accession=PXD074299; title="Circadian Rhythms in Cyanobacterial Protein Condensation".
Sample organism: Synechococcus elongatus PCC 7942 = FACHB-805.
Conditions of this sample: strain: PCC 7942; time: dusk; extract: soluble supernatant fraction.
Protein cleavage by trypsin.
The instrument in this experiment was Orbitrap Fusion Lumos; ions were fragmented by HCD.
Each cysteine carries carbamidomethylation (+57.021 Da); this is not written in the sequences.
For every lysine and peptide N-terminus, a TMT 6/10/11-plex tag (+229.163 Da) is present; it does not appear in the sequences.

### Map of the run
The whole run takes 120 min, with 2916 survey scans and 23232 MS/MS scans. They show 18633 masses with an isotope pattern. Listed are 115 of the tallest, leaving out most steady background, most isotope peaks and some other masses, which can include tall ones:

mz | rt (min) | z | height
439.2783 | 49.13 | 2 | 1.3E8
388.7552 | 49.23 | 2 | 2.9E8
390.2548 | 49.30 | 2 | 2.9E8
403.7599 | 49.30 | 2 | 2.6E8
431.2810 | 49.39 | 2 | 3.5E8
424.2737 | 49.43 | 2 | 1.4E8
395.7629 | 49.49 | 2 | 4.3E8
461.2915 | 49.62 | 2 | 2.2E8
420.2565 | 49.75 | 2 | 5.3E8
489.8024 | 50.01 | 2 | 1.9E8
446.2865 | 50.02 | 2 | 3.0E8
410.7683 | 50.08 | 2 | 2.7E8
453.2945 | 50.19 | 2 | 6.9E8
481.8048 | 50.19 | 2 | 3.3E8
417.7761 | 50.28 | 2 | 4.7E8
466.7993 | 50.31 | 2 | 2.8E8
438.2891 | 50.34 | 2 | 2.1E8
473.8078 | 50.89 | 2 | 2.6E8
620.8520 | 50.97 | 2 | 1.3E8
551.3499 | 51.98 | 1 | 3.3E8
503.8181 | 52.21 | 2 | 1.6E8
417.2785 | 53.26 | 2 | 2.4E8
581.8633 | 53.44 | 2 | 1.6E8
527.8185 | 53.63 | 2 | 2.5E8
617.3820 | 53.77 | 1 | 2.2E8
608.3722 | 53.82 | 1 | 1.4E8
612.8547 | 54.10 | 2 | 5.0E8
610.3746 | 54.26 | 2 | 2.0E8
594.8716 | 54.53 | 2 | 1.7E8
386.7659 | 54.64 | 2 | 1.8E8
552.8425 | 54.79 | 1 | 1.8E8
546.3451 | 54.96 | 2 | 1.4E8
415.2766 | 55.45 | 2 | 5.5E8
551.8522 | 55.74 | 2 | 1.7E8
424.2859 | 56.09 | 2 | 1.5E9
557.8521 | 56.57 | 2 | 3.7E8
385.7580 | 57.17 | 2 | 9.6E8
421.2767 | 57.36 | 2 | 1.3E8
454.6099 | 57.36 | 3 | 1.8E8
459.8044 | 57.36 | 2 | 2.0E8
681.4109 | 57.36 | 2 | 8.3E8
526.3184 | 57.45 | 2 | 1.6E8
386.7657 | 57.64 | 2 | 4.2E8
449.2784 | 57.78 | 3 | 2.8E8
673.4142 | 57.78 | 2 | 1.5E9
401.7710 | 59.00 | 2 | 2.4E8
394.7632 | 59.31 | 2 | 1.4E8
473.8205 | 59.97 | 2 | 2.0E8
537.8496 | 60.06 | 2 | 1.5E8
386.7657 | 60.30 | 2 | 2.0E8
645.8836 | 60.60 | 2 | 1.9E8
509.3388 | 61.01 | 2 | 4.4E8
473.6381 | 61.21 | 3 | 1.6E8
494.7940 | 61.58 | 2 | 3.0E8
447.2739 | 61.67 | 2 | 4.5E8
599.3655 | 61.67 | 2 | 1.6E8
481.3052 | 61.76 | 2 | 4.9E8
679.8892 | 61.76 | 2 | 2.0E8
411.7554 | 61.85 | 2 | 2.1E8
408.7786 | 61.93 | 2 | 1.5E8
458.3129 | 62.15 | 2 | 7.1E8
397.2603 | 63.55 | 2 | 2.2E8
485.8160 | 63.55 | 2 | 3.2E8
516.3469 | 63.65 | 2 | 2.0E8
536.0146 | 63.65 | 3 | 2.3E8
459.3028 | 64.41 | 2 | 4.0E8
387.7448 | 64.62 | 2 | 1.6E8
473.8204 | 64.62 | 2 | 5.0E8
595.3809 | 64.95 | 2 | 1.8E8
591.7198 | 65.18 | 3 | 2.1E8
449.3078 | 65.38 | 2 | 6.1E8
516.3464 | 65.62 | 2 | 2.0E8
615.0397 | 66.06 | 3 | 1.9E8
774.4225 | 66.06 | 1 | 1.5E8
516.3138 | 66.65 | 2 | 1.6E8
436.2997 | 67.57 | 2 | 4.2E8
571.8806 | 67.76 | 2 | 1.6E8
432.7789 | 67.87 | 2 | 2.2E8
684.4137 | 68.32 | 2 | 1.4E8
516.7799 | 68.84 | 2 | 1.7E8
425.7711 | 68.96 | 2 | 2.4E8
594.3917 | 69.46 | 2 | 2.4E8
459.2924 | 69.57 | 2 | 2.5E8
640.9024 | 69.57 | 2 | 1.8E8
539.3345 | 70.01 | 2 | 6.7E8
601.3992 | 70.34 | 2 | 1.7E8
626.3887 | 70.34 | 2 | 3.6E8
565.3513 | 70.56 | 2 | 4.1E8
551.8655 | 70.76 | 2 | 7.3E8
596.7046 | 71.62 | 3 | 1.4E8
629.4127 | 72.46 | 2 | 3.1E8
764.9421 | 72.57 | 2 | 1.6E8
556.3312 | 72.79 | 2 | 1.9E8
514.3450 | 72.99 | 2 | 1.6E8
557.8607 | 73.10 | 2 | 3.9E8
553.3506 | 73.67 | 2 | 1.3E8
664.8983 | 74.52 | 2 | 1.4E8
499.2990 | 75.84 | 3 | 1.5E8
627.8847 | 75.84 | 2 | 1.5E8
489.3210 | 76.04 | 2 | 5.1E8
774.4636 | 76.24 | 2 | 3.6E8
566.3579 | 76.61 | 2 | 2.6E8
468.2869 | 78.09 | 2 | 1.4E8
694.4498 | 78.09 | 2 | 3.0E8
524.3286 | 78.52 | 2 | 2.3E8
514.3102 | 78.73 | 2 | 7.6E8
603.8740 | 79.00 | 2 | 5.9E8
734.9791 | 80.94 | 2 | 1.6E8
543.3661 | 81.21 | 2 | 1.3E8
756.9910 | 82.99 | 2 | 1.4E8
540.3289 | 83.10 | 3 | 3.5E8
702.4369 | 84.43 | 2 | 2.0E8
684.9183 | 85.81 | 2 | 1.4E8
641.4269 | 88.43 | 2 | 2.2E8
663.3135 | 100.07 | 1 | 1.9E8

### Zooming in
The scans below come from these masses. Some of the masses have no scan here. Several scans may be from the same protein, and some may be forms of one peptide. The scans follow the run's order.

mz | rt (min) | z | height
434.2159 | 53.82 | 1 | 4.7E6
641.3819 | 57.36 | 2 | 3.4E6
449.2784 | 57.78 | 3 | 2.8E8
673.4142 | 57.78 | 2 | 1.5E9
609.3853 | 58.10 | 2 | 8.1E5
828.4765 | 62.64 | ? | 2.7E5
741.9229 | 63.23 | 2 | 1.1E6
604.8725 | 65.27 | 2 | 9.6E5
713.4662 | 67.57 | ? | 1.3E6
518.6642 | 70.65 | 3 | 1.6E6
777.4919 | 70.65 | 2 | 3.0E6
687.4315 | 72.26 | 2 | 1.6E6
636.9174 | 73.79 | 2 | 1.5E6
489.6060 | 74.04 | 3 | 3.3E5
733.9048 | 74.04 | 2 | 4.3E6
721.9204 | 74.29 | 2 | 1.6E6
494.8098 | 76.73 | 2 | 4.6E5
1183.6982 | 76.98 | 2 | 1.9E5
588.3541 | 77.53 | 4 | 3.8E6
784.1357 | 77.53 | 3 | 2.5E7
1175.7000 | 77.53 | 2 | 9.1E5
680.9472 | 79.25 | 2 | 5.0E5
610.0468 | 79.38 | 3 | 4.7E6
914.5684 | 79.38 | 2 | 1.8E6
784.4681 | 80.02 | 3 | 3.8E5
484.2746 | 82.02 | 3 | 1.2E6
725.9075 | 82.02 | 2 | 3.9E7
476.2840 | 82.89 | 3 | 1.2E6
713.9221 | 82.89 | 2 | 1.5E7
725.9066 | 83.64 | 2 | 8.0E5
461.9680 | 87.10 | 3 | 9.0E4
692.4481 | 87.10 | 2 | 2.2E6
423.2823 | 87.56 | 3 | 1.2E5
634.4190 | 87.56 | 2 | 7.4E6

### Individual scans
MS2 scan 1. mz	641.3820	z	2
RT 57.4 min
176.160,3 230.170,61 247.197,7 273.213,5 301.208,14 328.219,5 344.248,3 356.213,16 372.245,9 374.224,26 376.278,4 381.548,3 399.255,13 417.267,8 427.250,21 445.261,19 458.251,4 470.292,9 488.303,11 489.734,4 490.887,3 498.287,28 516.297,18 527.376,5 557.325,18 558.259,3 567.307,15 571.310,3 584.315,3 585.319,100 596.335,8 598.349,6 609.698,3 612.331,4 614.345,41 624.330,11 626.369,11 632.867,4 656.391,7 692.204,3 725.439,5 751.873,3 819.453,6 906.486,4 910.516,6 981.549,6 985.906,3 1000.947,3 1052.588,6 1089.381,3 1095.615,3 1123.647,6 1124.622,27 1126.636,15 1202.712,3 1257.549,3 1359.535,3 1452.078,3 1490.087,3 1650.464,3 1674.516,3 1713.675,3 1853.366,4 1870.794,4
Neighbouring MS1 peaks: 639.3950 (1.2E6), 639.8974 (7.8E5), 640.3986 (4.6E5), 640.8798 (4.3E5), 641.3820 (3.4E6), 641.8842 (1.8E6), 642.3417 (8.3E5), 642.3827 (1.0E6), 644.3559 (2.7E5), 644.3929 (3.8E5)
Sequence: AANAVYSK
P(correct): 0.99
Lower-ranked matches: n/a
Protein: C-phycocyanin alpha subunit (cpcA1, P13530) (or a close relative)
Interpreted peaks:
tag ion 230.170
a(1)+ 273.213
b(1)+ 301.208
a(2)+ 344.248
b(2)+ 372.245
y(1)+ 376.278
b(4)+ 557.325
y(3)+ 626.369
prec-NH3++ 632.867
b(5)+ 656.391
y(4)+ 725.439
b(6)+ 819.453
b(7)+ 906.486
y(6)+ 910.516
y(7)+ 981.549

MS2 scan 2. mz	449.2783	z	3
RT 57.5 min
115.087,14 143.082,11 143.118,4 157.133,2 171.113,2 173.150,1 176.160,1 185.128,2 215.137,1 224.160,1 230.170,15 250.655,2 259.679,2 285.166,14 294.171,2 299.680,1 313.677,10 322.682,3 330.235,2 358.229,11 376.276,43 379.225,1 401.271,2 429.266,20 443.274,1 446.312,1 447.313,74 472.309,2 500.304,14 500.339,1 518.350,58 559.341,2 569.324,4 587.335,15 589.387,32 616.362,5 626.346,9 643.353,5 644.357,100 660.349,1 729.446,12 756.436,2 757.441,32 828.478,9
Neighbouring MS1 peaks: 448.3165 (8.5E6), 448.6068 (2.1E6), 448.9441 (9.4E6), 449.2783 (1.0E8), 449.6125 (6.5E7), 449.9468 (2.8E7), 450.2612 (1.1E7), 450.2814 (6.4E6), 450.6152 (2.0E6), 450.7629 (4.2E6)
Sequence: QAASGLAAAK
P(correct): 0.99
Lower-ranked matches: n/a
Protein: C-phycocyanin alpha subunit (cpcA1, P13530) (or a close relative)
Interpreted peaks:
int. AA-CO 115.087
int. AA 143.082
int. GL-CO 143.118
int. LA-CO 157.133
int. GL 171.113
int. LA 185.128
y(2)++ 224.160
tag ion 230.170
y(3)++ 259.679
a(1)+ 330.235
b(1)+ 358.229
y(1)+ 376.276
a(2)+ 401.271
b(2)+ 429.266
prec-H2O+++ 443.274
y(2)+ 447.313
a(3)+ 472.309
b(3)+ 500.304
y(3)-H2O+ 500.339
y(3)+ 518.350
a(4)+ 559.341
b(4)-H2O+ 569.324
b(4)+ 587.335
y(4)+ 589.387
a(5)+ 616.362
b(5)-H2O+ 626.346
b(5)+ 644.357
a(6)+ 729.446
b(6)+ 757.441
b(7)+ 828.478

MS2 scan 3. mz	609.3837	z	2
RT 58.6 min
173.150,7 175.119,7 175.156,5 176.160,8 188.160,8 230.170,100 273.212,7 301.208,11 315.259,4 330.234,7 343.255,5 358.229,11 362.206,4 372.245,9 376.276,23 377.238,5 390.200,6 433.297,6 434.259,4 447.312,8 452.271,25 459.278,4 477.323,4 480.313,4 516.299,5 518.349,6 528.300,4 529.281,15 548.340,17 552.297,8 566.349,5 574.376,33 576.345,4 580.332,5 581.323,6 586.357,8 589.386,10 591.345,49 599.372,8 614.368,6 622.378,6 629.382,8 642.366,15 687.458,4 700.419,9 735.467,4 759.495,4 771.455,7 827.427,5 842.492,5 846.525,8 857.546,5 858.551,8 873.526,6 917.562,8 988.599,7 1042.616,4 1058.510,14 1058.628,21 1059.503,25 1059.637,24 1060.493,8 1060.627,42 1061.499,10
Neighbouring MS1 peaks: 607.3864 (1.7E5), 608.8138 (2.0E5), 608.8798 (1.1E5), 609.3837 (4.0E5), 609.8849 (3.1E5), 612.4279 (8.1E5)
Relative to scan 2, the neutral mass is about 128.06 Da lighter. Recurring here: that scan's y(1)+, y(2)+, y(3)+ and y(4)+. Moved by the same mass: scan 2's b(2)+ to 301.208 (b(1)+ here), b(3)+ to 372.245 (b(2)+ here), b(4)+ to 459.278 (b(3)+ here), b(5)+ to 516.299 (b(4)+ here), b(6)+ to 629.382 (b(5)+ here).
Sequence: AASGLAAAK
P(correct): 0.99
Lower-ranked matches: n/a
Protein: C-phycocyanin alpha subunit (cpcA1, P13530) (or a close relative)
Interpreted peaks:
tag ion 230.170
a(1)+ 273.212
b(1)+ 301.208
b(2)+ 372.245
y(1)+ 376.276
y(2)+ 447.312
b(3)+ 459.278
b(4)+ 516.299
y(3)+ 518.349
y(4)+ 589.386
b(5)+ 629.382
b(6)+ 700.419
y(6)+ 759.495
b(7)+ 771.455
b(8)+ 842.492
y(7)+ 846.525
y(8)+ 917.562

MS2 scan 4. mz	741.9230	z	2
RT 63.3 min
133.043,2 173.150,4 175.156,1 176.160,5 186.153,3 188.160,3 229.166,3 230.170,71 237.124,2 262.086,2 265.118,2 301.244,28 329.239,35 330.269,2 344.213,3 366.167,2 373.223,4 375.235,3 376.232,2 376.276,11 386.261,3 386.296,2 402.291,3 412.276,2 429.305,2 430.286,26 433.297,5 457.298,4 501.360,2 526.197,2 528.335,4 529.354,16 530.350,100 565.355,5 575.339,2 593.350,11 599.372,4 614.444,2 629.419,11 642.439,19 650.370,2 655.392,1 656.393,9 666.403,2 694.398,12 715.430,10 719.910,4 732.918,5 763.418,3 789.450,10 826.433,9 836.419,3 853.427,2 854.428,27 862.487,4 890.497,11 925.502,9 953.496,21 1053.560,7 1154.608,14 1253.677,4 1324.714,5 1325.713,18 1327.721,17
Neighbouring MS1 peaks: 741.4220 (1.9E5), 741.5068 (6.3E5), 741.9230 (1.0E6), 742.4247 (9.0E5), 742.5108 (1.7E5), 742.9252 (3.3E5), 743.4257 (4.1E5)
Sequence: VTYTCVPGK
P(correct): 0.99
Lower-ranked matches: n/a
Protein: Chaperone protein dnaK1 (dnaK1, P50020) (or a close relative)
Interpreted peaks:
immonium C(cam) 133.043
tag ion 230.170
int. TY-CO 237.124
int. TC 262.086
int. TY 265.118
a(1)+ 301.244
b(1)+ 329.239
int. TYT 366.167
y(1)+ 376.276
a(2)+ 402.291
b(2)-H2O+ 412.276
b(2)+ 430.286
y(2)+ 433.297
int. TYTC 526.197
y(3)+ 530.350
a(3)+ 565.355
b(3)-H2O+ 575.339
b(3)+ 593.350
y(4)+ 629.419
a(4)+ 666.403
b(4)+ 694.398
prec-H2O++ 732.918
y(5)+ 789.450
a(5)+ 826.433
b(5)-H2O+ 836.419
b(5)+ 854.428
y(6)+ 890.497
a(6)+ 925.502
b(6)+ 953.496
y(7)+ 1053.560
y(8)+ 1154.608

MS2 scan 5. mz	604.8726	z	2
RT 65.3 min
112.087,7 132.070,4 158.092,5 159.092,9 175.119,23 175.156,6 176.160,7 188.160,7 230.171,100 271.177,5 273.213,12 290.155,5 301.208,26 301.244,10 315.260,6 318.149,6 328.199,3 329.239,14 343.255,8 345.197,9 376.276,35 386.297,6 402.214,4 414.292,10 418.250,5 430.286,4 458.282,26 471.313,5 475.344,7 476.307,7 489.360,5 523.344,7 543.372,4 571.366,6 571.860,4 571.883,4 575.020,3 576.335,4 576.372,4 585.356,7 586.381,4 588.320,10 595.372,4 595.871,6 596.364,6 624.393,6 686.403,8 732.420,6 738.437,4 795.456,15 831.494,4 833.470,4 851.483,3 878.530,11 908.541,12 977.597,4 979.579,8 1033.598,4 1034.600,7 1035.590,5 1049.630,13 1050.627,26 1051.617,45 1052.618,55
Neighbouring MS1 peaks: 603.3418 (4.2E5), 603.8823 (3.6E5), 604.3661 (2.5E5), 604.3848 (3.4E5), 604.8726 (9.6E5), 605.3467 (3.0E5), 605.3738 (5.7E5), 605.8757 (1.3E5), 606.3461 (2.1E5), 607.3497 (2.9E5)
Sequence: ALGNTFK
P(correct): 0.99
Lower-ranked matches: n/a
Protein: Polyribonucleotide nucleotidyltransferase (pnp, Q31KE9)
Interpreted peaks:
tag ion 230.171
a(1)+ 273.213
b(1)+ 301.208
y(1)+ 376.276
a(2)+ 386.297
b(2)+ 414.292
b(3)+ 471.313
y(2)+ 523.344
b(4)+ 585.356
prec-H2O++ 595.871
prec-NH3++ 596.364
y(3)+ 624.393
b(5)+ 686.403
y(4)+ 738.437
y(5)+ 795.456
b(6)+ 833.470
y(6)+ 908.541

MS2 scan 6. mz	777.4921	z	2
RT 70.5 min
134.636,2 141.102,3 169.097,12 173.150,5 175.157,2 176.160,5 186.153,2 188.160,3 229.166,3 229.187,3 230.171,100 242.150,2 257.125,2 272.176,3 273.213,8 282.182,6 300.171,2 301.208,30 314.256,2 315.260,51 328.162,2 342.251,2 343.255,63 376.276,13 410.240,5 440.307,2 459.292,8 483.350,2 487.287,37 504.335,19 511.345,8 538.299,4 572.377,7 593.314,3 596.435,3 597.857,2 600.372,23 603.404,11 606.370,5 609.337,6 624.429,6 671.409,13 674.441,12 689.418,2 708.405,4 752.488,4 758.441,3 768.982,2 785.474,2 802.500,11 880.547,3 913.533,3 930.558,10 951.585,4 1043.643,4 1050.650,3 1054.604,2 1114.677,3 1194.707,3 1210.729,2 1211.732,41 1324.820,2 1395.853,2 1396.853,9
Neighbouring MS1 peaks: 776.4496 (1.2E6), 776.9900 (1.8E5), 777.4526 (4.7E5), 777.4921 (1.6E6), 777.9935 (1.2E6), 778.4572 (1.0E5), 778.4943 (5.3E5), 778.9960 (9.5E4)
Sequence: IPAIQQAVQK
P(correct): 0.99
Lower-ranked matches: n/a
Protein: Chaperone protein dnaK1 (dnaK1, P50020) (or a close relative)
Interpreted peaks:
int. PA-CO 141.102
int. PA 169.097
tag ion 230.171
int. IQ 242.150
int. QQ 257.125
int. PAI 282.182
a(1)+ 315.260
int. QQA 328.162
b(1)+ 343.255
y(1)+ 376.276
int. PAIQ 410.240
b(2)+ 440.307
a(3)+ 483.350
y(2)+ 504.335
b(3)+ 511.345
int. PAIQQ 538.299
a(4)+ 596.435
y(9)-NH3++ 597.857
y(3)+ 603.404
y(9)++ 606.370
int. PAIQQA 609.337
b(4)+ 624.429
y(4)+ 674.441
b(5)+ 752.488
prec-NH3++ 768.982
y(5)-NH3+ 785.474
y(5)+ 802.500
b(6)+ 880.547
y(6)-NH3+ 913.533
y(6)+ 930.558
b(7)+ 951.585
y(7)+ 1043.643
b(8)+ 1050.650
y(8)+ 1114.677
y(9)-NH3+ 1194.707
y(9)+ 1211.732

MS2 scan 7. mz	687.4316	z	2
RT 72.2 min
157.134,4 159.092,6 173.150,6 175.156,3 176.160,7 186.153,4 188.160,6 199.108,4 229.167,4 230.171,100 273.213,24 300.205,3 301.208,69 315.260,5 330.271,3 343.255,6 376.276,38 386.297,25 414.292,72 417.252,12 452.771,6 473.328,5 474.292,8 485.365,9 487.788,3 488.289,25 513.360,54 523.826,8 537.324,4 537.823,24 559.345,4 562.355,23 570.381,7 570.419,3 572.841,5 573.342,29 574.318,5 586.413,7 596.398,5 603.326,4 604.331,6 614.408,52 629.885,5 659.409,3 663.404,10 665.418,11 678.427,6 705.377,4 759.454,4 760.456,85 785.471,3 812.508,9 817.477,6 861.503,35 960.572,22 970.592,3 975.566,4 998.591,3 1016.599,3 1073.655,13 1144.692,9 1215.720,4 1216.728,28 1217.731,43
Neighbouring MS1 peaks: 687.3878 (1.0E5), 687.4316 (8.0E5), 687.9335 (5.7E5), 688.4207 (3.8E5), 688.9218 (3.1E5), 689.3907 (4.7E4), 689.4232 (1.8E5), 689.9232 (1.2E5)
Sequence: AIVTPTWK
P(correct): 0.99
Lower-ranked matches: n/a
Protein: YlqD protein (Synpcc7942_0919, Q31PS0)
Interpreted peaks:
immonium W 159.092
int. TP 199.108
tag ion 230.171
a(1)+ 273.213
b(1)+ 301.208
y(1)+ 376.276
a(2)+ 386.297
b(2)+ 414.292
a(3)+ 485.365
b(3)+ 513.360
y(2)+ 562.355
a(4)+ 586.413
b(4)-H2O+ 596.398
b(4)+ 614.408
y(3)+ 663.404
prec-H2O++ 678.427
y(4)+ 760.456
b(6)+ 812.508
y(5)+ 861.503
y(6)+ 960.572
a(7)+ 970.592
b(7)+ 998.591
y(7)+ 1073.655

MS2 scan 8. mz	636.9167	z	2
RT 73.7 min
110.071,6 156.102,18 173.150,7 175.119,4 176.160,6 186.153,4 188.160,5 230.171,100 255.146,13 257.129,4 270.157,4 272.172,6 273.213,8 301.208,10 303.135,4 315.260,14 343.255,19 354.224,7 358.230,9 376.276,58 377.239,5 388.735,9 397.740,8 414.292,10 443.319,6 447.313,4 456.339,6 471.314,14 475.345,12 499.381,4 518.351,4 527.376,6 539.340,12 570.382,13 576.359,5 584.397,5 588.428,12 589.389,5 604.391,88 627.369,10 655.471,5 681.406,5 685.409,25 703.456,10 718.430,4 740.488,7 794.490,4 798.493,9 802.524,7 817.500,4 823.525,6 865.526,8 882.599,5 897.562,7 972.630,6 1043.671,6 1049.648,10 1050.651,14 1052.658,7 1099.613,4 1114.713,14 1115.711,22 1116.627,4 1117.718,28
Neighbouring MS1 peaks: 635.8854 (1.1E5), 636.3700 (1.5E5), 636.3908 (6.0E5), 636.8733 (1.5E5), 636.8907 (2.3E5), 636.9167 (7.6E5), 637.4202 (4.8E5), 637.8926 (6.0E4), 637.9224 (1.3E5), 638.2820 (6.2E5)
Sequence: AGLVDIVK
P(correct): 0.99
Lower-ranked matches: n/a
Protein: Ca(2+)/H(+) antiporter (Synpcc7942_0023, Q31SB4)
Interpreted peaks:
tag ion 230.171
a(1)+ 273.213
b(1)+ 301.208
b(2)+ 358.230
y(1)+ 376.276
a(3)+ 443.319
b(3)+ 471.314
y(2)+ 475.345
b(4)+ 570.382
y(3)+ 588.428
b(5)+ 685.409
y(4)+ 703.456
b(6)+ 798.493
y(5)+ 802.524
b(7)+ 897.562
y(7)+ 972.630

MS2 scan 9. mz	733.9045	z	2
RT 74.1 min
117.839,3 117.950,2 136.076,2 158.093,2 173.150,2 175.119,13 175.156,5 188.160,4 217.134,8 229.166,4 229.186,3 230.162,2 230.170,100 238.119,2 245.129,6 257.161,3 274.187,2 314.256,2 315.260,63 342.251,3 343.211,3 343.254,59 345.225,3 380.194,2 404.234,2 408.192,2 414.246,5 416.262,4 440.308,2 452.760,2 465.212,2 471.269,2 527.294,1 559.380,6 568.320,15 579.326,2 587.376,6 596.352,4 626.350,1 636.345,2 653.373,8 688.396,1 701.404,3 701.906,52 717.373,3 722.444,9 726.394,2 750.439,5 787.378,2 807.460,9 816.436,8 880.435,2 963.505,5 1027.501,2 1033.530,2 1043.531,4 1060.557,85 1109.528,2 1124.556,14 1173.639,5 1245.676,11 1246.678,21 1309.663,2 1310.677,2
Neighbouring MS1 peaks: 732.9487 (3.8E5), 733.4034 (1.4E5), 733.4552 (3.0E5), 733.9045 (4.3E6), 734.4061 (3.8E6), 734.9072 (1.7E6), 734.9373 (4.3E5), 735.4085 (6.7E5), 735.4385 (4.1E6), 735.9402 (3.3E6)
Sequence: IPFYGPM(+15.99)AAVR
P(correct): 0.99
Lower-ranked matches: n/a
Protein: Polyribonucleotide nucleotidyltransferase (pnp, Q31KE9)
Interpreted peaks:
immonium Y 136.076
y(1)-NH3+ 158.093
y(1)+ 175.119
tag ion 230.170
y(2)-NH3+ 257.161
y(2)+ 274.187
a(1)+ 315.260
b(1)+ 343.254
y(3)+ 345.225
int. PFY 408.192
y(4)+ 416.262
b(2)+ 440.308
int. PFYG 465.212
a(3)+ 559.380
b(3)+ 587.376
y(6)-CH4SO+ 596.352
y(7)-CH4SO+ 653.373
prec-CH4SO++ 701.906
y(7)+ 717.373
a(4)+ 722.444
b(4)+ 750.439
b(5)+ 807.460
y(8)-CH4SO+ 816.436
y(8)+ 880.435
y(9)-CH4SO+ 963.505
y(9)+ 1027.501
b(7)-H2O+ 1033.530
y(10)-CH4SO+ 1060.557
y(10)+ 1124.556

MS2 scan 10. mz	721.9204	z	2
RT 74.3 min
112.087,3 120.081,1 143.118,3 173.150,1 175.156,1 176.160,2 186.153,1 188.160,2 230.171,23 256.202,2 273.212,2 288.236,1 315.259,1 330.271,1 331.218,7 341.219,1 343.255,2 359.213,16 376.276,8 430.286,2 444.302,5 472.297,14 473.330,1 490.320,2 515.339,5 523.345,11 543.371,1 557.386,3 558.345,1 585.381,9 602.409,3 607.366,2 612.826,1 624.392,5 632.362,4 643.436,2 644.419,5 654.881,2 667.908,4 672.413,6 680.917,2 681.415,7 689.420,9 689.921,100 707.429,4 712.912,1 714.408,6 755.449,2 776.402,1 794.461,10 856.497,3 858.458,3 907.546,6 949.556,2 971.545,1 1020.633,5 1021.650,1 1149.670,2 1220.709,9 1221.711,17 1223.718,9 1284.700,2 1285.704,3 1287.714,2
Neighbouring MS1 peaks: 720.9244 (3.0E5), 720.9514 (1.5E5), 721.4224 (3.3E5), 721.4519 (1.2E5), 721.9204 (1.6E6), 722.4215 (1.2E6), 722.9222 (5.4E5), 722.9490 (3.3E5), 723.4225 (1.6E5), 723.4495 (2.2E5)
Sequence: ELLSM(+15.99)TFK
P(correct): 0.99
Lower-ranked matches: n/a
Protein: histidine kinase (Synpcc7942_1014, Q31PH5)
Interpreted peaks:
immonium F 120.081
tag ion 230.171
a(1)+ 331.218
b(1)+ 359.213
y(1)+ 376.276
a(2)+ 444.302
b(2)+ 472.297
y(2)+ 523.345
a(3)+ 557.386
b(3)+ 585.381
y(3)-NH3+ 607.366
y(3)+ 624.392
a(4)+ 644.419
b(4)+ 672.413
prec-CH4SO++ 689.921
y(4)-CH4SO+ 707.429
prec-H2O++ 712.912
b(5)-CH4SO+ 755.449
y(5)-CH4SO+ 794.461
b(6)-CH4SO+ 856.497
y(5)+ 858.458
y(6)-CH4SO+ 907.546
y(6)+ 971.545
y(7)-CH4SO+ 1020.633
y(7)-CH4SO+ isotope 1021.650

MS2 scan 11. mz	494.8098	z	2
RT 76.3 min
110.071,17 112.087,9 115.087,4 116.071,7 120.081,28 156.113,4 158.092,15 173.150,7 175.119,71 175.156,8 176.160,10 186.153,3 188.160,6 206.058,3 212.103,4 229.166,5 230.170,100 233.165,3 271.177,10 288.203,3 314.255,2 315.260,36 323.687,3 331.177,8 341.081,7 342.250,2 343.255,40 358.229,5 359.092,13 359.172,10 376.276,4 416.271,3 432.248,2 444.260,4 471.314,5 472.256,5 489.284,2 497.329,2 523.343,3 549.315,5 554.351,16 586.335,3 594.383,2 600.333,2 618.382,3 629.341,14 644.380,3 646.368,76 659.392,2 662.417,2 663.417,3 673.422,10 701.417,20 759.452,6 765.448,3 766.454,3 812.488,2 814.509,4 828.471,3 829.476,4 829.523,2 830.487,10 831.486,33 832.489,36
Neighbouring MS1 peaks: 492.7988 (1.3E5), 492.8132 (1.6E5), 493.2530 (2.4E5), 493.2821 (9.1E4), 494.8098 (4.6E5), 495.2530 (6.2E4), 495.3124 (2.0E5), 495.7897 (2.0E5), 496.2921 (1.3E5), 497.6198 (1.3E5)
Sequence: IPGGFLR
P(correct): 0.99
Lower-ranked matches: n/a
Protein: Polyribonucleotide nucleotidyltransferase (pnp, Q31KE9)
Interpreted peaks:
immonium R-NH3 112.087
immonium F 120.081
y(1)-NH3+ 158.092
y(1)+ 175.119
int. PGG 212.103
tag ion 230.170
y(2)-NH3+ 271.177
y(2)+ 288.203
a(1)+ 315.260
y(6)++ 323.687
b(1)+ 343.255
int. PGGF 359.172
int. PGGFL 472.256
b(3)+ 497.329
y(5)+ 549.315
b(4)+ 554.351
y(6)-NH3+ 629.341
y(6)+ 646.368
a(5)+ 673.422
b(5)+ 701.417
b(6)+ 814.509

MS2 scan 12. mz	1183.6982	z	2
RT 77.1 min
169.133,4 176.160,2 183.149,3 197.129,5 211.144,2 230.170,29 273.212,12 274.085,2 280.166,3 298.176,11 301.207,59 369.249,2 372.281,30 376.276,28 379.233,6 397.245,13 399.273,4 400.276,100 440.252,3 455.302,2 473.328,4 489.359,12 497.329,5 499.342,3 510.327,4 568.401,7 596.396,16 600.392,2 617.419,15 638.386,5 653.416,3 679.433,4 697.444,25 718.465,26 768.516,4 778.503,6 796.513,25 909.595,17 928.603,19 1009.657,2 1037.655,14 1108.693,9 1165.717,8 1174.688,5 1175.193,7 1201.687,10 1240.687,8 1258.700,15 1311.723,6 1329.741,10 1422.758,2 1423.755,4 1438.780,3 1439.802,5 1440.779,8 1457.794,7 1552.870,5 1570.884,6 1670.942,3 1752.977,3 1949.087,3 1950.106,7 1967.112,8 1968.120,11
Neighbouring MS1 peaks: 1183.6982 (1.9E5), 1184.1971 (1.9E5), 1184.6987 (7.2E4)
Sequence: AVPVTVIQAGP(+15.99)CPITQIK
P(correct): 0.90
Lower-ranked matches: n/a
Protein: Large ribosomal subunit protein uL3 (rplC, Q31L07)
Interpreted peaks:
int. VP-CO 169.133
int. PI-CO 183.149
int. VP 197.129
int. PI 211.144
tag ion 230.170
a(1)+ 273.212
int. P(+15.99)C 274.085
int. PVT-H2O 280.166
int. PVT 298.176
b(1)+ 301.207
a(2)+ 372.281
y(1)+ 376.276
int. VPVT 397.245
b(2)+ 400.276
int. PITQ 440.252
y(2)+ 489.359
b(3)+ 497.329
int. PVTVI 510.327
a(4)+ 568.401
b(4)+ 596.396
y(3)-NH3+ 600.392
y(3)+ 617.419
int. PVTVIQ 638.386
b(5)-H2O+ 679.433
b(5)+ 697.444
y(4)+ 718.465
a(6)+ 768.516
b(6)-H2O+ 778.503
b(6)+ 796.513
b(7)+ 909.595
y(6)+ 928.603
a(8)+ 1009.657
b(8)+ 1037.655
b(9)+ 1108.693
b(10)+ 1165.717
prec-H2O++ 1174.688
prec-NH3++ 1175.193
y(8)+ 1201.687
y(9)-H2O+ 1240.687
y(9)+ 1258.700
y(10)-H2O+ 1311.723
y(10)+ 1329.741
b(12)+ 1438.780
y(11)-NH3+ 1440.779
y(11)+ 1457.794
y(12)-H2O+ 1552.870
y(12)+ 1570.884
y(14)-H2O+ 1752.977
y(16)-NH3+ 1950.106
y(16)+ 1967.112
y(16)+ isotope 1968.120

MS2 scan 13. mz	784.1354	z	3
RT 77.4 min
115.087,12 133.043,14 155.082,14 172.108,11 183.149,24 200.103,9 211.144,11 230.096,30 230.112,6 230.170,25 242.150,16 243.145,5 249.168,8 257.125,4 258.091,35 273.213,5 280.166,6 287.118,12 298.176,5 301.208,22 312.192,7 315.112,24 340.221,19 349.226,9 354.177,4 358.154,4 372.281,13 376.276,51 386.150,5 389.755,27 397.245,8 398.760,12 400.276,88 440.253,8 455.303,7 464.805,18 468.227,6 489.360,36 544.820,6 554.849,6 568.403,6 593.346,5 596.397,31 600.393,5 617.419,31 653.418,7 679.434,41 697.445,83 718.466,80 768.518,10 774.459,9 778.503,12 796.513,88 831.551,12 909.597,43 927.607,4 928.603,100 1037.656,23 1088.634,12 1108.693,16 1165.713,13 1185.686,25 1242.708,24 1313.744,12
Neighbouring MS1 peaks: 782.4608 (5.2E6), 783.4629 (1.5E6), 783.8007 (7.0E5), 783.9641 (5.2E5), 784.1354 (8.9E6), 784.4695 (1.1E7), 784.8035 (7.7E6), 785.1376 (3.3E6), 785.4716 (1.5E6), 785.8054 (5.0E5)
Against scan 12, this peptide measures about 16.00 Da lighter. The peaks in common include scan 12's b(8)+, b(9)+, b(10)+, y(1)+, y(2)+, y(3)+, y(4)+ and y(6)+. Shifted by that mass: scan 12's y(8)+ to 1185.686, y(9)+ to 1242.708, y(10)+ to 1313.744.
Sequence: AVPVTVIQAGPCPITQIK
P(correct): 0.99
Lower-ranked matches: n/a
Protein: Large ribosomal subunit protein uL3 (rplC, Q31L07)
Interpreted peaks:
immonium C(cam) 133.043
int. GP 155.082
int. QA-CO 172.108
int. PI-CO 183.149
int. QA 200.103
int. PI 211.144
int. PC-CO 230.096
int. TQ 230.112
tag ion 230.170
int. IQ 242.150
int. QAG 257.125
int. PC 258.091
a(1)+ 273.213
int. PVT-H2O 280.166
int. PVT 298.176
b(1)+ 301.208
int. PIT 312.192
int. GPC 315.112
int. QAGP 354.177
a(2)+ 372.281
y(1)+ 376.276
int. AGPC 386.150
int. VPVT 397.245
b(2)+ 400.276
int. PITQ 440.253
y(6)++ 464.805
int. PCPI 468.227
y(2)+ 489.360
y(7)++ 544.820
a(4)+ 568.403
y(8)++ 593.346
b(4)+ 596.397
y(3)-NH3+ 600.393
y(3)+ 617.419
b(5)-H2O+ 679.434
b(5)+ 697.445
y(4)+ 718.466
a(6)+ 768.518
b(6)-H2O+ 778.503
b(6)+ 796.513
y(5)+ 831.551
b(7)+ 909.597
y(6)+ 928.603
b(8)+ 1037.656
y(7)+ 1088.634
b(9)+ 1108.693
b(10)+ 1165.713
y(8)+ 1185.686
y(9)+ 1242.708
y(10)+ 1313.744

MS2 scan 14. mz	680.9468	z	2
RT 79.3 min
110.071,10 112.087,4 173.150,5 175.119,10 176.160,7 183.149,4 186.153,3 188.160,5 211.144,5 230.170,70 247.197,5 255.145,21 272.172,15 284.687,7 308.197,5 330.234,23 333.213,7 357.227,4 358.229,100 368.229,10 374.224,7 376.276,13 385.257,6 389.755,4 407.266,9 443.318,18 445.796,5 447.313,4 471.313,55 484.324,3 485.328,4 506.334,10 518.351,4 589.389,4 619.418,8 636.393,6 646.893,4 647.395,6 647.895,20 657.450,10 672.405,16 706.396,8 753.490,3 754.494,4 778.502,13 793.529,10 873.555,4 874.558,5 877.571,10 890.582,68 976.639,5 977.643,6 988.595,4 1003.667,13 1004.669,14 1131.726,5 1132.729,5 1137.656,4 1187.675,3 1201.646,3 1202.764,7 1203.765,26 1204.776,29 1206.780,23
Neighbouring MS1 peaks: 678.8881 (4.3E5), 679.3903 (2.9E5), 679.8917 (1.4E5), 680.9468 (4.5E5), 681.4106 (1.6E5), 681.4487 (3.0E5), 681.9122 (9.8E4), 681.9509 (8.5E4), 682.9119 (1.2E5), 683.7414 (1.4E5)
Sequence: QIPPLVVLPR
P(correct): 0.99
Lower-ranked matches: n/a
Protein: Glycolate oxidase subunit GlcD (Synpcc7942_0276, Q31RL1)
Interpreted peaks:
immonium R-NH3 112.087
y(1)+ 175.119
int. IP-CO 183.149
int. IP 211.144
tag ion 230.170
y(2)-NH3+ 255.145
y(2)+ 272.172
int. IPP 308.197
a(1)+ 330.234
b(1)+ 358.229
y(3)-NH3+ 368.229
y(3)+ 385.257
int. PPLV 407.266
a(2)+ 443.318
y(8)++ 445.796
b(2)+ 471.313
y(4)+ 484.324
int. PPLVV 506.334
int. PPLVVL 619.418
b(5)+ 778.502
y(7)+ 793.529
y(8)-NH3+ 873.555
y(8)-NH3+ isotope 874.558
b(6)+ 877.571
y(8)+ 890.582
b(7)+ 976.639
y(9)+ 1003.667
y(9)+ isotope 1004.669

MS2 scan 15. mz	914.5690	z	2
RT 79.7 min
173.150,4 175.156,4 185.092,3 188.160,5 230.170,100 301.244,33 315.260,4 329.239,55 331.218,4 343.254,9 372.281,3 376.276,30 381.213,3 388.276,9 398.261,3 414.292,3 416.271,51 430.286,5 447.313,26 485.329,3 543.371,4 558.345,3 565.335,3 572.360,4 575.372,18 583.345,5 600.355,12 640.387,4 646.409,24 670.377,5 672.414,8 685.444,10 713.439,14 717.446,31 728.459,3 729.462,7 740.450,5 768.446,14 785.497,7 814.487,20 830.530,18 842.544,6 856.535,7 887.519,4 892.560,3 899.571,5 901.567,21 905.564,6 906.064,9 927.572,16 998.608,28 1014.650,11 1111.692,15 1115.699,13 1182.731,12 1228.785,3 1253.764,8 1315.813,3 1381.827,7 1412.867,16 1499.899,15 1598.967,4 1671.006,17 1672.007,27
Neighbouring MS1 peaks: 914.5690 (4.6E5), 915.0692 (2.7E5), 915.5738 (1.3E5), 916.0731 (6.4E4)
Sequence: VSPSLTLAIAAQAK
P(correct): 0.99
Lower-ranked matches: n/a
Protein: Aminotransferase (Synpcc7942_2545, Q31K44)
Interpreted peaks:
int. SP 185.092
tag ion 230.170
a(1)+ 301.244
b(1)+ 329.239
y(1)+ 376.276
a(2)+ 388.276
b(2)-H2O+ 398.261
b(2)+ 416.271
y(2)-NH3+ 430.286
y(2)+ 447.313
a(3)+ 485.329
a(4)+ 572.360
y(3)+ 575.372
int. PSLTLA 583.345
b(4)+ 600.355
y(4)+ 646.409
a(5)+ 685.444
b(5)+ 713.439
y(5)+ 717.446
b(6)+ 814.487
y(6)+ 830.530
a(7)+ 899.571
y(7)+ 901.567
prec-H2O++ 905.564
prec-NH3++ 906.064
b(7)+ 927.572
b(8)+ 998.608
y(8)+ 1014.650
b(9)+ 1111.692
y(9)+ 1115.699
b(10)+ 1182.731
y(10)+ 1228.785
b(11)+ 1253.764
y(11)+ 1315.813
b(12)+ 1381.827
y(12)+ 1412.867
y(13)+ 1499.899

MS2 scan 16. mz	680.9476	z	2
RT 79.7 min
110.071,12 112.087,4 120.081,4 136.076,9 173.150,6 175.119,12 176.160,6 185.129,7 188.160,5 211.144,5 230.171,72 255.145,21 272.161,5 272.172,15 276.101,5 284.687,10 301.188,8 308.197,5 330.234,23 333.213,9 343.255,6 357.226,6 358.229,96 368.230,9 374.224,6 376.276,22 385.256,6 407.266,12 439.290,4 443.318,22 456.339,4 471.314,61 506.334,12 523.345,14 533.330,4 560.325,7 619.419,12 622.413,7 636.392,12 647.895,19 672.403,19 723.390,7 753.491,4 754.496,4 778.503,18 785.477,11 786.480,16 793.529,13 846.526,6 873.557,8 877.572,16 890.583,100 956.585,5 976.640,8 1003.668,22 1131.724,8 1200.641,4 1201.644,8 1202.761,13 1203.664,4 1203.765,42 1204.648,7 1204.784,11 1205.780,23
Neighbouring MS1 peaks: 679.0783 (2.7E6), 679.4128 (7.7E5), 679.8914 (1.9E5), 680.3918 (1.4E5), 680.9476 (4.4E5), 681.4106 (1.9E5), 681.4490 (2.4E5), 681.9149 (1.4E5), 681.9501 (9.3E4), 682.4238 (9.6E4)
Same precursor as scan 14 and at about the same time. The peaks in common include scan 14's b(6)+, b(7)+, y(1)+, y(2)+, y(3)+, y(7)+, y(8)+ and y(9)+.
Sequence: QIPPLVVLPR
P(correct): 0.99
Lower-ranked matches: n/a
Protein: Glycolate oxidase subunit GlcD (Synpcc7942_0276, Q31RL1)
Interpreted peaks:
immonium R-NH3 112.087
y(1)+ 175.119
int. IP 211.144
tag ion 230.171
y(2)-NH3+ 255.145
y(2)+ 272.172
int. IPP 308.197
a(1)+ 330.234
b(1)+ 358.229
y(3)-NH3+ 368.230
y(3)+ 385.256
int. PPLV 407.266
a(2)+ 443.318
b(2)+ 471.314
int. PPLVV 506.334
int. PPLVVL 619.419
b(5)+ 778.503
y(7)+ 793.529
y(8)-NH3+ 873.557
b(6)+ 877.572
y(8)+ 890.583
b(7)+ 976.640
y(9)+ 1003.668

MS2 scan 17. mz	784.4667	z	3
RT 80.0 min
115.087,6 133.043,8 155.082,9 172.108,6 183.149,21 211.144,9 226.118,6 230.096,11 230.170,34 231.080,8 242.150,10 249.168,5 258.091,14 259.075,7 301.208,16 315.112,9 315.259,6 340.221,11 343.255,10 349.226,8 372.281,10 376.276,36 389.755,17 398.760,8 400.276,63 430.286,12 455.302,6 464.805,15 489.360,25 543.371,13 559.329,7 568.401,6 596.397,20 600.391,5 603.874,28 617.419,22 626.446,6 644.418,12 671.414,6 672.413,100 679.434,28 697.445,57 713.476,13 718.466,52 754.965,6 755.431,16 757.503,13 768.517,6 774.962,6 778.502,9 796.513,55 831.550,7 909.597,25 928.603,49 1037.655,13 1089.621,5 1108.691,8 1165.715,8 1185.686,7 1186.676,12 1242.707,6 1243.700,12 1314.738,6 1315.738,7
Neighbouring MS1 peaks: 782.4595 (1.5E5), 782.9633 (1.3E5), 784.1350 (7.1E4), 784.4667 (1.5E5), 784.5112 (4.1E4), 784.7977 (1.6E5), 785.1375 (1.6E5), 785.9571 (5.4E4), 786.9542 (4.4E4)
Sequence: AVPVTVIQAGPCPITQIK picked at isotope +1
P(correct): 0.90
Lower-ranked matches: n/a
Protein: Large ribosomal subunit protein uL3 (rplC, Q31L07)
Interpreted peaks:
immonium C(cam) 133.043
int. GP 155.082
int. PI-CO 183.149
int. PI 211.144
int. AGP 226.118
int. PC-CO 230.096
tag ion 230.170
int. IQ 242.150
int. PC 258.091
b(1)+ 301.208
int. GPC 315.112
a(2)+ 372.281
y(1)+ 376.276
b(2)+ 400.276
y(6)++ 464.805
y(2)+ 489.360
a(4)+ 568.401
b(4)+ 596.397
y(3)-NH3+ 600.391
y(3)+ 617.419
b(5)-H2O+ 679.434
b(5)+ 697.445
y(4)+ 718.466
a(6)+ 768.517
b(6)-H2O+ 778.502
b(6)+ 796.513
y(5)+ 831.550
b(7)+ 909.597
y(6)+ 928.603
b(8)+ 1037.655
b(9)+ 1108.691
b(10)+ 1165.715
y(8)+ 1185.686
y(8)+ isotope 1186.676
y(9)+ 1242.707
y(9)+ isotope 1243.700

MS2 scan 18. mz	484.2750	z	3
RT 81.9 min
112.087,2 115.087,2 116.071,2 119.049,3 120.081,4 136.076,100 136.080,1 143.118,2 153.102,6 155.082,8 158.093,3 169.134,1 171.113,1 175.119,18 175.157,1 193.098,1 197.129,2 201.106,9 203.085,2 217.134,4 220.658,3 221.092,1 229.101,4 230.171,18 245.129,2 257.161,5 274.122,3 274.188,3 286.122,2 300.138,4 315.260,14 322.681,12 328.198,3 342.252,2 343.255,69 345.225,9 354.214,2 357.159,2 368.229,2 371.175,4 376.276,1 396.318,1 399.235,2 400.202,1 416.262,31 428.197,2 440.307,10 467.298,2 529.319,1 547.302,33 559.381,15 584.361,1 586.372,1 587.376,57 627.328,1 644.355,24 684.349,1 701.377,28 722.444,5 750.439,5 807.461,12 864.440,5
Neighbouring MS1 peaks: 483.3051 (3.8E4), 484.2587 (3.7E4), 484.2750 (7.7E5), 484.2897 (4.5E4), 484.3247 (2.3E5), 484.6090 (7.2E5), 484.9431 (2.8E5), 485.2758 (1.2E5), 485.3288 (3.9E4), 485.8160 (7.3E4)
Against scan 9, the neutral mass is about 15.99 Da lighter. Shared peaks include scan 9's b(2)+, b(3)+, b(4)+, b(5)+, y(1)+, y(2)+, y(3)+ and y(4)+. Moved by the same mass: that scan's y(7)+ to 701.377, y(8)+ to 864.440.
Sequence: IPFYGPMAAVR
P(correct): 0.99
Lower-ranked matches: n/a
Protein: Polyribonucleotide nucleotidyltransferase (pnp, Q31KE9)
Interpreted peaks:
immonium R-NH3 112.087
immonium F 120.081
immonium Y 136.076
int. AV-CO 143.118
int. GP 155.082
y(1)-NH3+ 158.093
int. AV 171.113
y(1)+ 175.119
int. YG-CO 193.098
int. PM-CO 201.106
int. MA 203.085
int. PF-CO 217.134
int. YG 221.092
int. PM 229.101
tag ion 230.171
int. PF 245.129
y(2)-NH3+ 257.161
int. MAA 274.122
y(2)+ 274.188
int. GPM 286.122
int. PMA 300.138
a(1)+ 315.260
y(6)++ 322.681
y(3)-NH3+ 328.198
b(1)+ 343.255
y(3)+ 345.225
int. GPMA 357.159
int. PMAA 371.175
y(4)-NH3+ 399.235
y(4)+ 416.262
b(2)+ 440.307
y(5)+ 547.302
a(3)+ 559.381
b(3)+ 587.376
y(6)-NH3+ 627.328
y(6)+ 644.355
y(7)-NH3+ 684.349
y(7)+ 701.377
a(4)+ 722.444
b(4)+ 750.439
b(5)+ 807.461
y(8)+ 864.440

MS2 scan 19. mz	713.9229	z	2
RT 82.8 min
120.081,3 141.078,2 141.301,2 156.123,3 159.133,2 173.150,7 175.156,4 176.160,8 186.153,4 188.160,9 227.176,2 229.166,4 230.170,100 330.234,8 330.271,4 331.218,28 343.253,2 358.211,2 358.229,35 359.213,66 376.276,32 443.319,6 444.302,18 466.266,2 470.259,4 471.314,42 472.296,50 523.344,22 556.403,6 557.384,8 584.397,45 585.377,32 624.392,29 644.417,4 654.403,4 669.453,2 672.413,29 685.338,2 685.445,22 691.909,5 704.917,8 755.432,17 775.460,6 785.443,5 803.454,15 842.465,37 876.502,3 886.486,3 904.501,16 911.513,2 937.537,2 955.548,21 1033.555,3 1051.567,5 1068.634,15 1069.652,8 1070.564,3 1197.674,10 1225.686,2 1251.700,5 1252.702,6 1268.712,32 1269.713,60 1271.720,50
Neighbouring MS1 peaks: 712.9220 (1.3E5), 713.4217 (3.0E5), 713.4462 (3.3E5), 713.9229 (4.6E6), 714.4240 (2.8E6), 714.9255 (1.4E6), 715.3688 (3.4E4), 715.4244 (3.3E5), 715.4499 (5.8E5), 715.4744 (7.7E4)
Against scan 10, this peptide measures about 15.99 Da lighter. The peaks in common include that scan's b(1)+, b(2)+, b(3)+, b(4)+, y(1)+, y(2)+ and y(3)+. Moved by the same mass: that scan's y(5)+ to 842.465, y(6)+ to 955.548.
Sequence: ELLSMTFK
P(correct): 0.99
Lower-ranked matches: n/a
Protein: histidine kinase (Synpcc7942_1014, Q31PH5)
Interpreted peaks:
immonium F 120.081
int. LL 227.176
tag ion 230.170
a(1)+ 331.218
b(1)+ 359.213
y(1)+ 376.276
a(2)+ 444.302
b(2)+ 472.296
y(2)+ 523.344
a(3)+ 557.384
b(3)+ 585.377
y(3)+ 624.392
a(4)+ 644.417
b(4)-H2O+ 654.403
b(4)+ 672.413
prec-H2O++ 704.917
y(4)+ 755.432
a(5)+ 775.460
b(5)-H2O+ 785.443
b(5)+ 803.454
y(5)+ 842.465
a(6)+ 876.502
b(6)-H2O+ 886.486
b(6)+ 904.501
y(6)-H2O+ 937.537
y(6)+ 955.548
b(7)-H2O+ 1033.555
b(7)+ 1051.567
y(7)+ 1068.634
y(7)+ isotope 1069.652

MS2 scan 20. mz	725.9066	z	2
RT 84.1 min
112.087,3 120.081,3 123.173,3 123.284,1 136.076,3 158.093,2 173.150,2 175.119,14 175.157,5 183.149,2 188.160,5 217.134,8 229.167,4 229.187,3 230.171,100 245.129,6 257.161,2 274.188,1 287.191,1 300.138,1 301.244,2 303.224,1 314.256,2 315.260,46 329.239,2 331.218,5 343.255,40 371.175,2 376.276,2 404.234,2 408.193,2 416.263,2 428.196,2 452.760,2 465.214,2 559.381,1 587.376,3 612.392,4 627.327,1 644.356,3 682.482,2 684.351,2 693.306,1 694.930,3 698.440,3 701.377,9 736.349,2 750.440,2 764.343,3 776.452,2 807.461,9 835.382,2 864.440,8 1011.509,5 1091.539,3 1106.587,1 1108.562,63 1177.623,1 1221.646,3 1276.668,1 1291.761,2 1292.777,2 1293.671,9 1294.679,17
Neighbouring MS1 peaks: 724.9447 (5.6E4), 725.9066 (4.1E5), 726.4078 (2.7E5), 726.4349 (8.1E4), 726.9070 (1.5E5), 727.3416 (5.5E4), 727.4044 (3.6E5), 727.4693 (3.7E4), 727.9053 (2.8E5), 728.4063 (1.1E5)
The same neutral mass as scan 18, in a different charge state, but 2 min later. The peaks in common include that scan's b(4)+, b(5)+, y(1)+, y(2)+, y(4)+, y(6)+, y(7)+ and y(8)+.
Sequence: IPFYGPMAAVR
P(correct): 0.99
Lower-ranked matches: n/a
Protein: Polyribonucleotide nucleotidyltransferase (pnp, Q31KE9)
Interpreted peaks:
immonium R-NH3 112.087
immonium F 120.081
immonium Y 136.076
y(1)-NH3+ 158.093
y(1)+ 175.119
int. PF-CO 217.134
tag ion 230.171
int. PF 245.129
y(2)-NH3+ 257.161
y(2)+ 274.188
int. PMA 300.138
a(1)+ 315.260
b(1)+ 343.255
int. PMAA 371.175
int. PFY 408.193
y(4)+ 416.263
int. PFYG 465.214
a(3)+ 559.381
b(3)+ 587.376
y(6)-NH3+ 627.327
y(6)+ 644.356
y(7)-NH3+ 684.351
int. PFYGPM 693.306
y(7)+ 701.377
b(4)+ 750.440
b(5)+ 807.461
y(8)+ 864.440
y(9)+ 1011.509
y(10)-NH3+ 1091.539
b(8)+ 1106.587
y(10)+ 1108.562
b(9)+ 1177.623

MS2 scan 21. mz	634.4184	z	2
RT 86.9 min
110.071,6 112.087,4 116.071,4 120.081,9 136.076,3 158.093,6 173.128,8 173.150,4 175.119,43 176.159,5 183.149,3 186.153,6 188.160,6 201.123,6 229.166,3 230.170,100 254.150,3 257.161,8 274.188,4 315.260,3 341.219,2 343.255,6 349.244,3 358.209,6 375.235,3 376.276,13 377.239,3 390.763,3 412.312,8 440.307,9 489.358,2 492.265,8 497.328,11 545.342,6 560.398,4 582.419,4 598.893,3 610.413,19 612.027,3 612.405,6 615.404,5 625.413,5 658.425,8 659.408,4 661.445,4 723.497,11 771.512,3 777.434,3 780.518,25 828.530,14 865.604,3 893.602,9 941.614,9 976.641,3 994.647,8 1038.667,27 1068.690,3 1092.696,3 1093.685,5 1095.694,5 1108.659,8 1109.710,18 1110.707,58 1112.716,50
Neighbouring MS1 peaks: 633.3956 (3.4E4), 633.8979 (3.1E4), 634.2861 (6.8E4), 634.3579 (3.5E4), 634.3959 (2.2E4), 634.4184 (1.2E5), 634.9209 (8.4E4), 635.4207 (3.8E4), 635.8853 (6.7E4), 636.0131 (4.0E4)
Sequence: PLGILGITVR
P(correct): 0.99
Lower-ranked matches: n/a
Protein: histidine kinase (Synpcc7942_1014, Q31PH5)
Interpreted peaks:
immonium R-NH3 112.087
y(1)-NH3+ 158.093
y(1)+ 175.119
tag ion 230.170
y(2)-NH3+ 257.161
y(2)+ 274.188
int. GILG 341.219
y(3)-NH3+ 358.209
y(3)+ 375.235
a(2)+ 412.312
b(2)+ 440.307
b(3)+ 497.328
y(5)+ 545.342
a(4)+ 582.419
b(4)+ 610.413
prec-H2O++ 625.413
y(6)+ 658.425
b(5)+ 723.497
y(7)+ 771.512
b(6)+ 780.518
y(8)+ 828.530
a(7)+ 865.604
b(7)+ 893.602
y(9)+ 941.614
b(8)-H2O+ 976.641
b(8)+ 994.647

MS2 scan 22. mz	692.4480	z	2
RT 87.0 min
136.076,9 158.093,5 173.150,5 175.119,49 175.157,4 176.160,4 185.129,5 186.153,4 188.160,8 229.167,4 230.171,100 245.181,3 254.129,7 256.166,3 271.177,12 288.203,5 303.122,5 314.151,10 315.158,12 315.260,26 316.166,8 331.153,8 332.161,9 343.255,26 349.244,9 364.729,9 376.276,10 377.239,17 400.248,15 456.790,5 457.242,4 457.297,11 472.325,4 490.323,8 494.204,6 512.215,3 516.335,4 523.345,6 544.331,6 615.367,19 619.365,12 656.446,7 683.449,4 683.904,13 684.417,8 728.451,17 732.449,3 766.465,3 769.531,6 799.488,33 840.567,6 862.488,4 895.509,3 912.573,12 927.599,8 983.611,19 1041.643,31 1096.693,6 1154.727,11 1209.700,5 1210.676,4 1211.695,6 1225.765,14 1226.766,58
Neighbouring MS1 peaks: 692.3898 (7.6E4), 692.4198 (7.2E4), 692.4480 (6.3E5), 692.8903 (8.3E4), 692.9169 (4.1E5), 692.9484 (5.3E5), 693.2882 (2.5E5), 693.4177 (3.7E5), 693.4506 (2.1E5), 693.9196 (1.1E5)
Sequence: INSAIAIAILR
P(correct): 0.99
Lower-ranked matches: n/a
Protein: tetrahydrofolate synthase (Synpcc7942_0944, Q31PP5)
Interpreted peaks:
y(1)-NH3+ 158.093
y(1)+ 175.119
int. AI 185.129
tag ion 230.171
int. AIA 256.166
y(2)-NH3+ 271.177
y(2)+ 288.203
a(1)+ 315.260
b(1)+ 343.255
b(2)+ 457.297
y(4)+ 472.325
a(3)+ 516.335
b(3)+ 544.331
b(4)+ 615.367
y(6)+ 656.446
prec-H2O++ 683.449
b(5)+ 728.451
y(7)+ 769.531
b(6)+ 799.488
y(8)+ 840.567
b(7)+ 912.573
y(9)+ 927.599
b(8)+ 983.611
y(10)+ 1041.643
b(9)+ 1096.693

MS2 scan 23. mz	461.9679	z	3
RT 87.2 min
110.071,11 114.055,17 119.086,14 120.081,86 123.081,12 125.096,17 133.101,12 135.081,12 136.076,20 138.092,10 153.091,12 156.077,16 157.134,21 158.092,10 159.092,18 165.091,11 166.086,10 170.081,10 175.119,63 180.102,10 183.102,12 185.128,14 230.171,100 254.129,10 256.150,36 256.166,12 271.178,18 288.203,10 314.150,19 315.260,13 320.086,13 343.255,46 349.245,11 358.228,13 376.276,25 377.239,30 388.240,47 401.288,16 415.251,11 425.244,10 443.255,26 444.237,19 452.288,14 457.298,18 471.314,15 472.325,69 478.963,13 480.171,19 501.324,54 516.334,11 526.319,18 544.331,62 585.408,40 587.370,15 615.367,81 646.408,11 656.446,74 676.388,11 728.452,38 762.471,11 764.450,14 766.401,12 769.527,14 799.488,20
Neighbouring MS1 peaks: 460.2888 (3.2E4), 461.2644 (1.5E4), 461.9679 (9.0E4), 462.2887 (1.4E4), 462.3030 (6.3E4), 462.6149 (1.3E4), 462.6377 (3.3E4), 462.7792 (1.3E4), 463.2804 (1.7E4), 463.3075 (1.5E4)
The same neutral mass as scan 22, in a different charge state and at about the same time. Shared peaks include scan 22's b(4)+, b(5)+, b(6)+, y(1)+, y(2)+, y(4)+, y(6)+ and y(7)+.
Sequence: INSAIAIAILR
P(correct): 0.99
Lower-ranked matches: n/a
Protein: tetrahydrofolate synthase (Synpcc7942_0944, Q31PP5)
Interpreted peaks:
int. AI-CO 157.134
y(1)-NH3+ 158.092
y(1)+ 175.119
int. AI 185.128
tag ion 230.171
int. AIA 256.166
y(2)-NH3+ 271.178
y(2)+ 288.203
a(1)+ 315.260
b(1)+ 343.255
y(3)+ 401.288
b(2)+ 457.298
y(4)+ 472.325
a(3)+ 516.334
b(3)-H2O+ 526.319
b(3)+ 544.331
y(5)+ 585.408
a(4)+ 587.370
b(4)+ 615.367
y(6)+ 656.446
b(5)+ 728.452
y(7)+ 769.527
b(6)+ 799.488

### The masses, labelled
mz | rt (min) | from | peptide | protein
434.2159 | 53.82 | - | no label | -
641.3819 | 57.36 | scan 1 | AANAVYSK | cpcA1 (or a close relative)
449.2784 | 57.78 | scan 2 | QAASGLAAAK | cpcA1 (or a close relative)
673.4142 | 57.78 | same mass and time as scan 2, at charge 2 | QAASGLAAAK | cpcA1 (or a close relative)
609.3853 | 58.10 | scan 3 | AASGLAAAK | cpcA1 (or a close relative)
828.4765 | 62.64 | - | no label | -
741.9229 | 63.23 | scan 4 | VTYTCVPGK | dnaK1 (or a close relative)
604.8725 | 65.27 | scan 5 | ALGNTFK | pnp
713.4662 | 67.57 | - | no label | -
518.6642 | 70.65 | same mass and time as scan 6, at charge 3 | IPAIQQAVQK | dnaK1 (or a close relative)
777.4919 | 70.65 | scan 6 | IPAIQQAVQK | dnaK1 (or a close relative)
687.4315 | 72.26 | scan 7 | AIVTPTWK | YlqD protein (Q31PS0)
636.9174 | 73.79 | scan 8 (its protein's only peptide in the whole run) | AGLVDIVK | Ca(2+)/H(+) antiporter (Q31SB4) (rests on one peptide)
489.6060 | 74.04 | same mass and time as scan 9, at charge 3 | IPFYGPM(+15.99)AAVR | pnp
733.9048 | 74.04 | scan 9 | IPFYGPM(+15.99)AAVR | pnp
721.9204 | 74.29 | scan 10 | ELLSM(+15.99)TFK | histidine kinase (Q31PH5)
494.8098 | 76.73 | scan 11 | IPGGFLR | pnp
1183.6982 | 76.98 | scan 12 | AVPVTVIQAGP(+15.99)CPITQIK | rplC
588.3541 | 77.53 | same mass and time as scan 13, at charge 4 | AVPVTVIQAGPCPITQIK | rplC
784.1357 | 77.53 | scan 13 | AVPVTVIQAGPCPITQIK | rplC
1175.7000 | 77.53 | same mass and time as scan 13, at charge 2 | AVPVTVIQAGPCPITQIK | rplC
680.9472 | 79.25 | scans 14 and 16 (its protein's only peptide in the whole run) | QIPPLVVLPR | Glycolate oxidase subunit GlcD (Q31RL1) (rests on one peptide)
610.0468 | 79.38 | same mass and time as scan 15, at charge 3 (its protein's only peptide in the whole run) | VSPSLTLAIAAQAK | Aminotransferase (Q31K44) (rests on one peptide)
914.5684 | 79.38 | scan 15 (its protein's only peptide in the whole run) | VSPSLTLAIAAQAK | Aminotransferase (Q31K44) (rests on one peptide)
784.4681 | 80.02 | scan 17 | AVPVTVIQAGPCPITQIK picked at isotope +1 | rplC
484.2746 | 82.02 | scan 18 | IPFYGPMAAVR | pnp
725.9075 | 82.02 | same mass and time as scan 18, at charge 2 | IPFYGPMAAVR | pnp
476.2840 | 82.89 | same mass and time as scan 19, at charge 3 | ELLSMTFK | histidine kinase (Q31PH5)
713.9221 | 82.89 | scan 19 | ELLSMTFK | histidine kinase (Q31PH5)
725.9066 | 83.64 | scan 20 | IPFYGPMAAVR | pnp
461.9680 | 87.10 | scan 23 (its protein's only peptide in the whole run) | INSAIAIAILR | tetrahydrofolate synthase (Q31PP5) (rests on one peptide)
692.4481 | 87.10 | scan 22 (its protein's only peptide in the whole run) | INSAIAIAILR | tetrahydrofolate synthase (Q31PP5) (rests on one peptide)
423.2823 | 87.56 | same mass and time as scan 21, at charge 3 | PLGILGITVR | histidine kinase (Q31PH5)
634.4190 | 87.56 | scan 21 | PLGILGITVR | histidine kinase (Q31PH5)

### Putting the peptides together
- Scans 1, 2 and 3: 3 peptides of C-phycocyanin alpha subunit (cpcA1, P13530). These scans cover residues 34-43 and 56-63 of its 163 residues. Each could also come from a close relative.
- Scans 4 and 6: 2 peptides of Chaperone protein dnaK1 (dnaK1, P50020). These scans cover residues 87-95 and 344-353 of its 655 residues. Each could also come from a close relative.
- Scans 5, 9, 11, 18 and 20: 3 peptides of Polyribonucleotide nucleotidyltransferase (pnp, Q31KE9). These scans cover residues 71-77, 141-151 and 300-306 of its 716 residues.
- Scans 10, 19 and 21: 2 peptides of histidine kinase (Synpcc7942_1014, Q31PH5). These scans cover residues 752-761 and 817-824 of its 928 residues.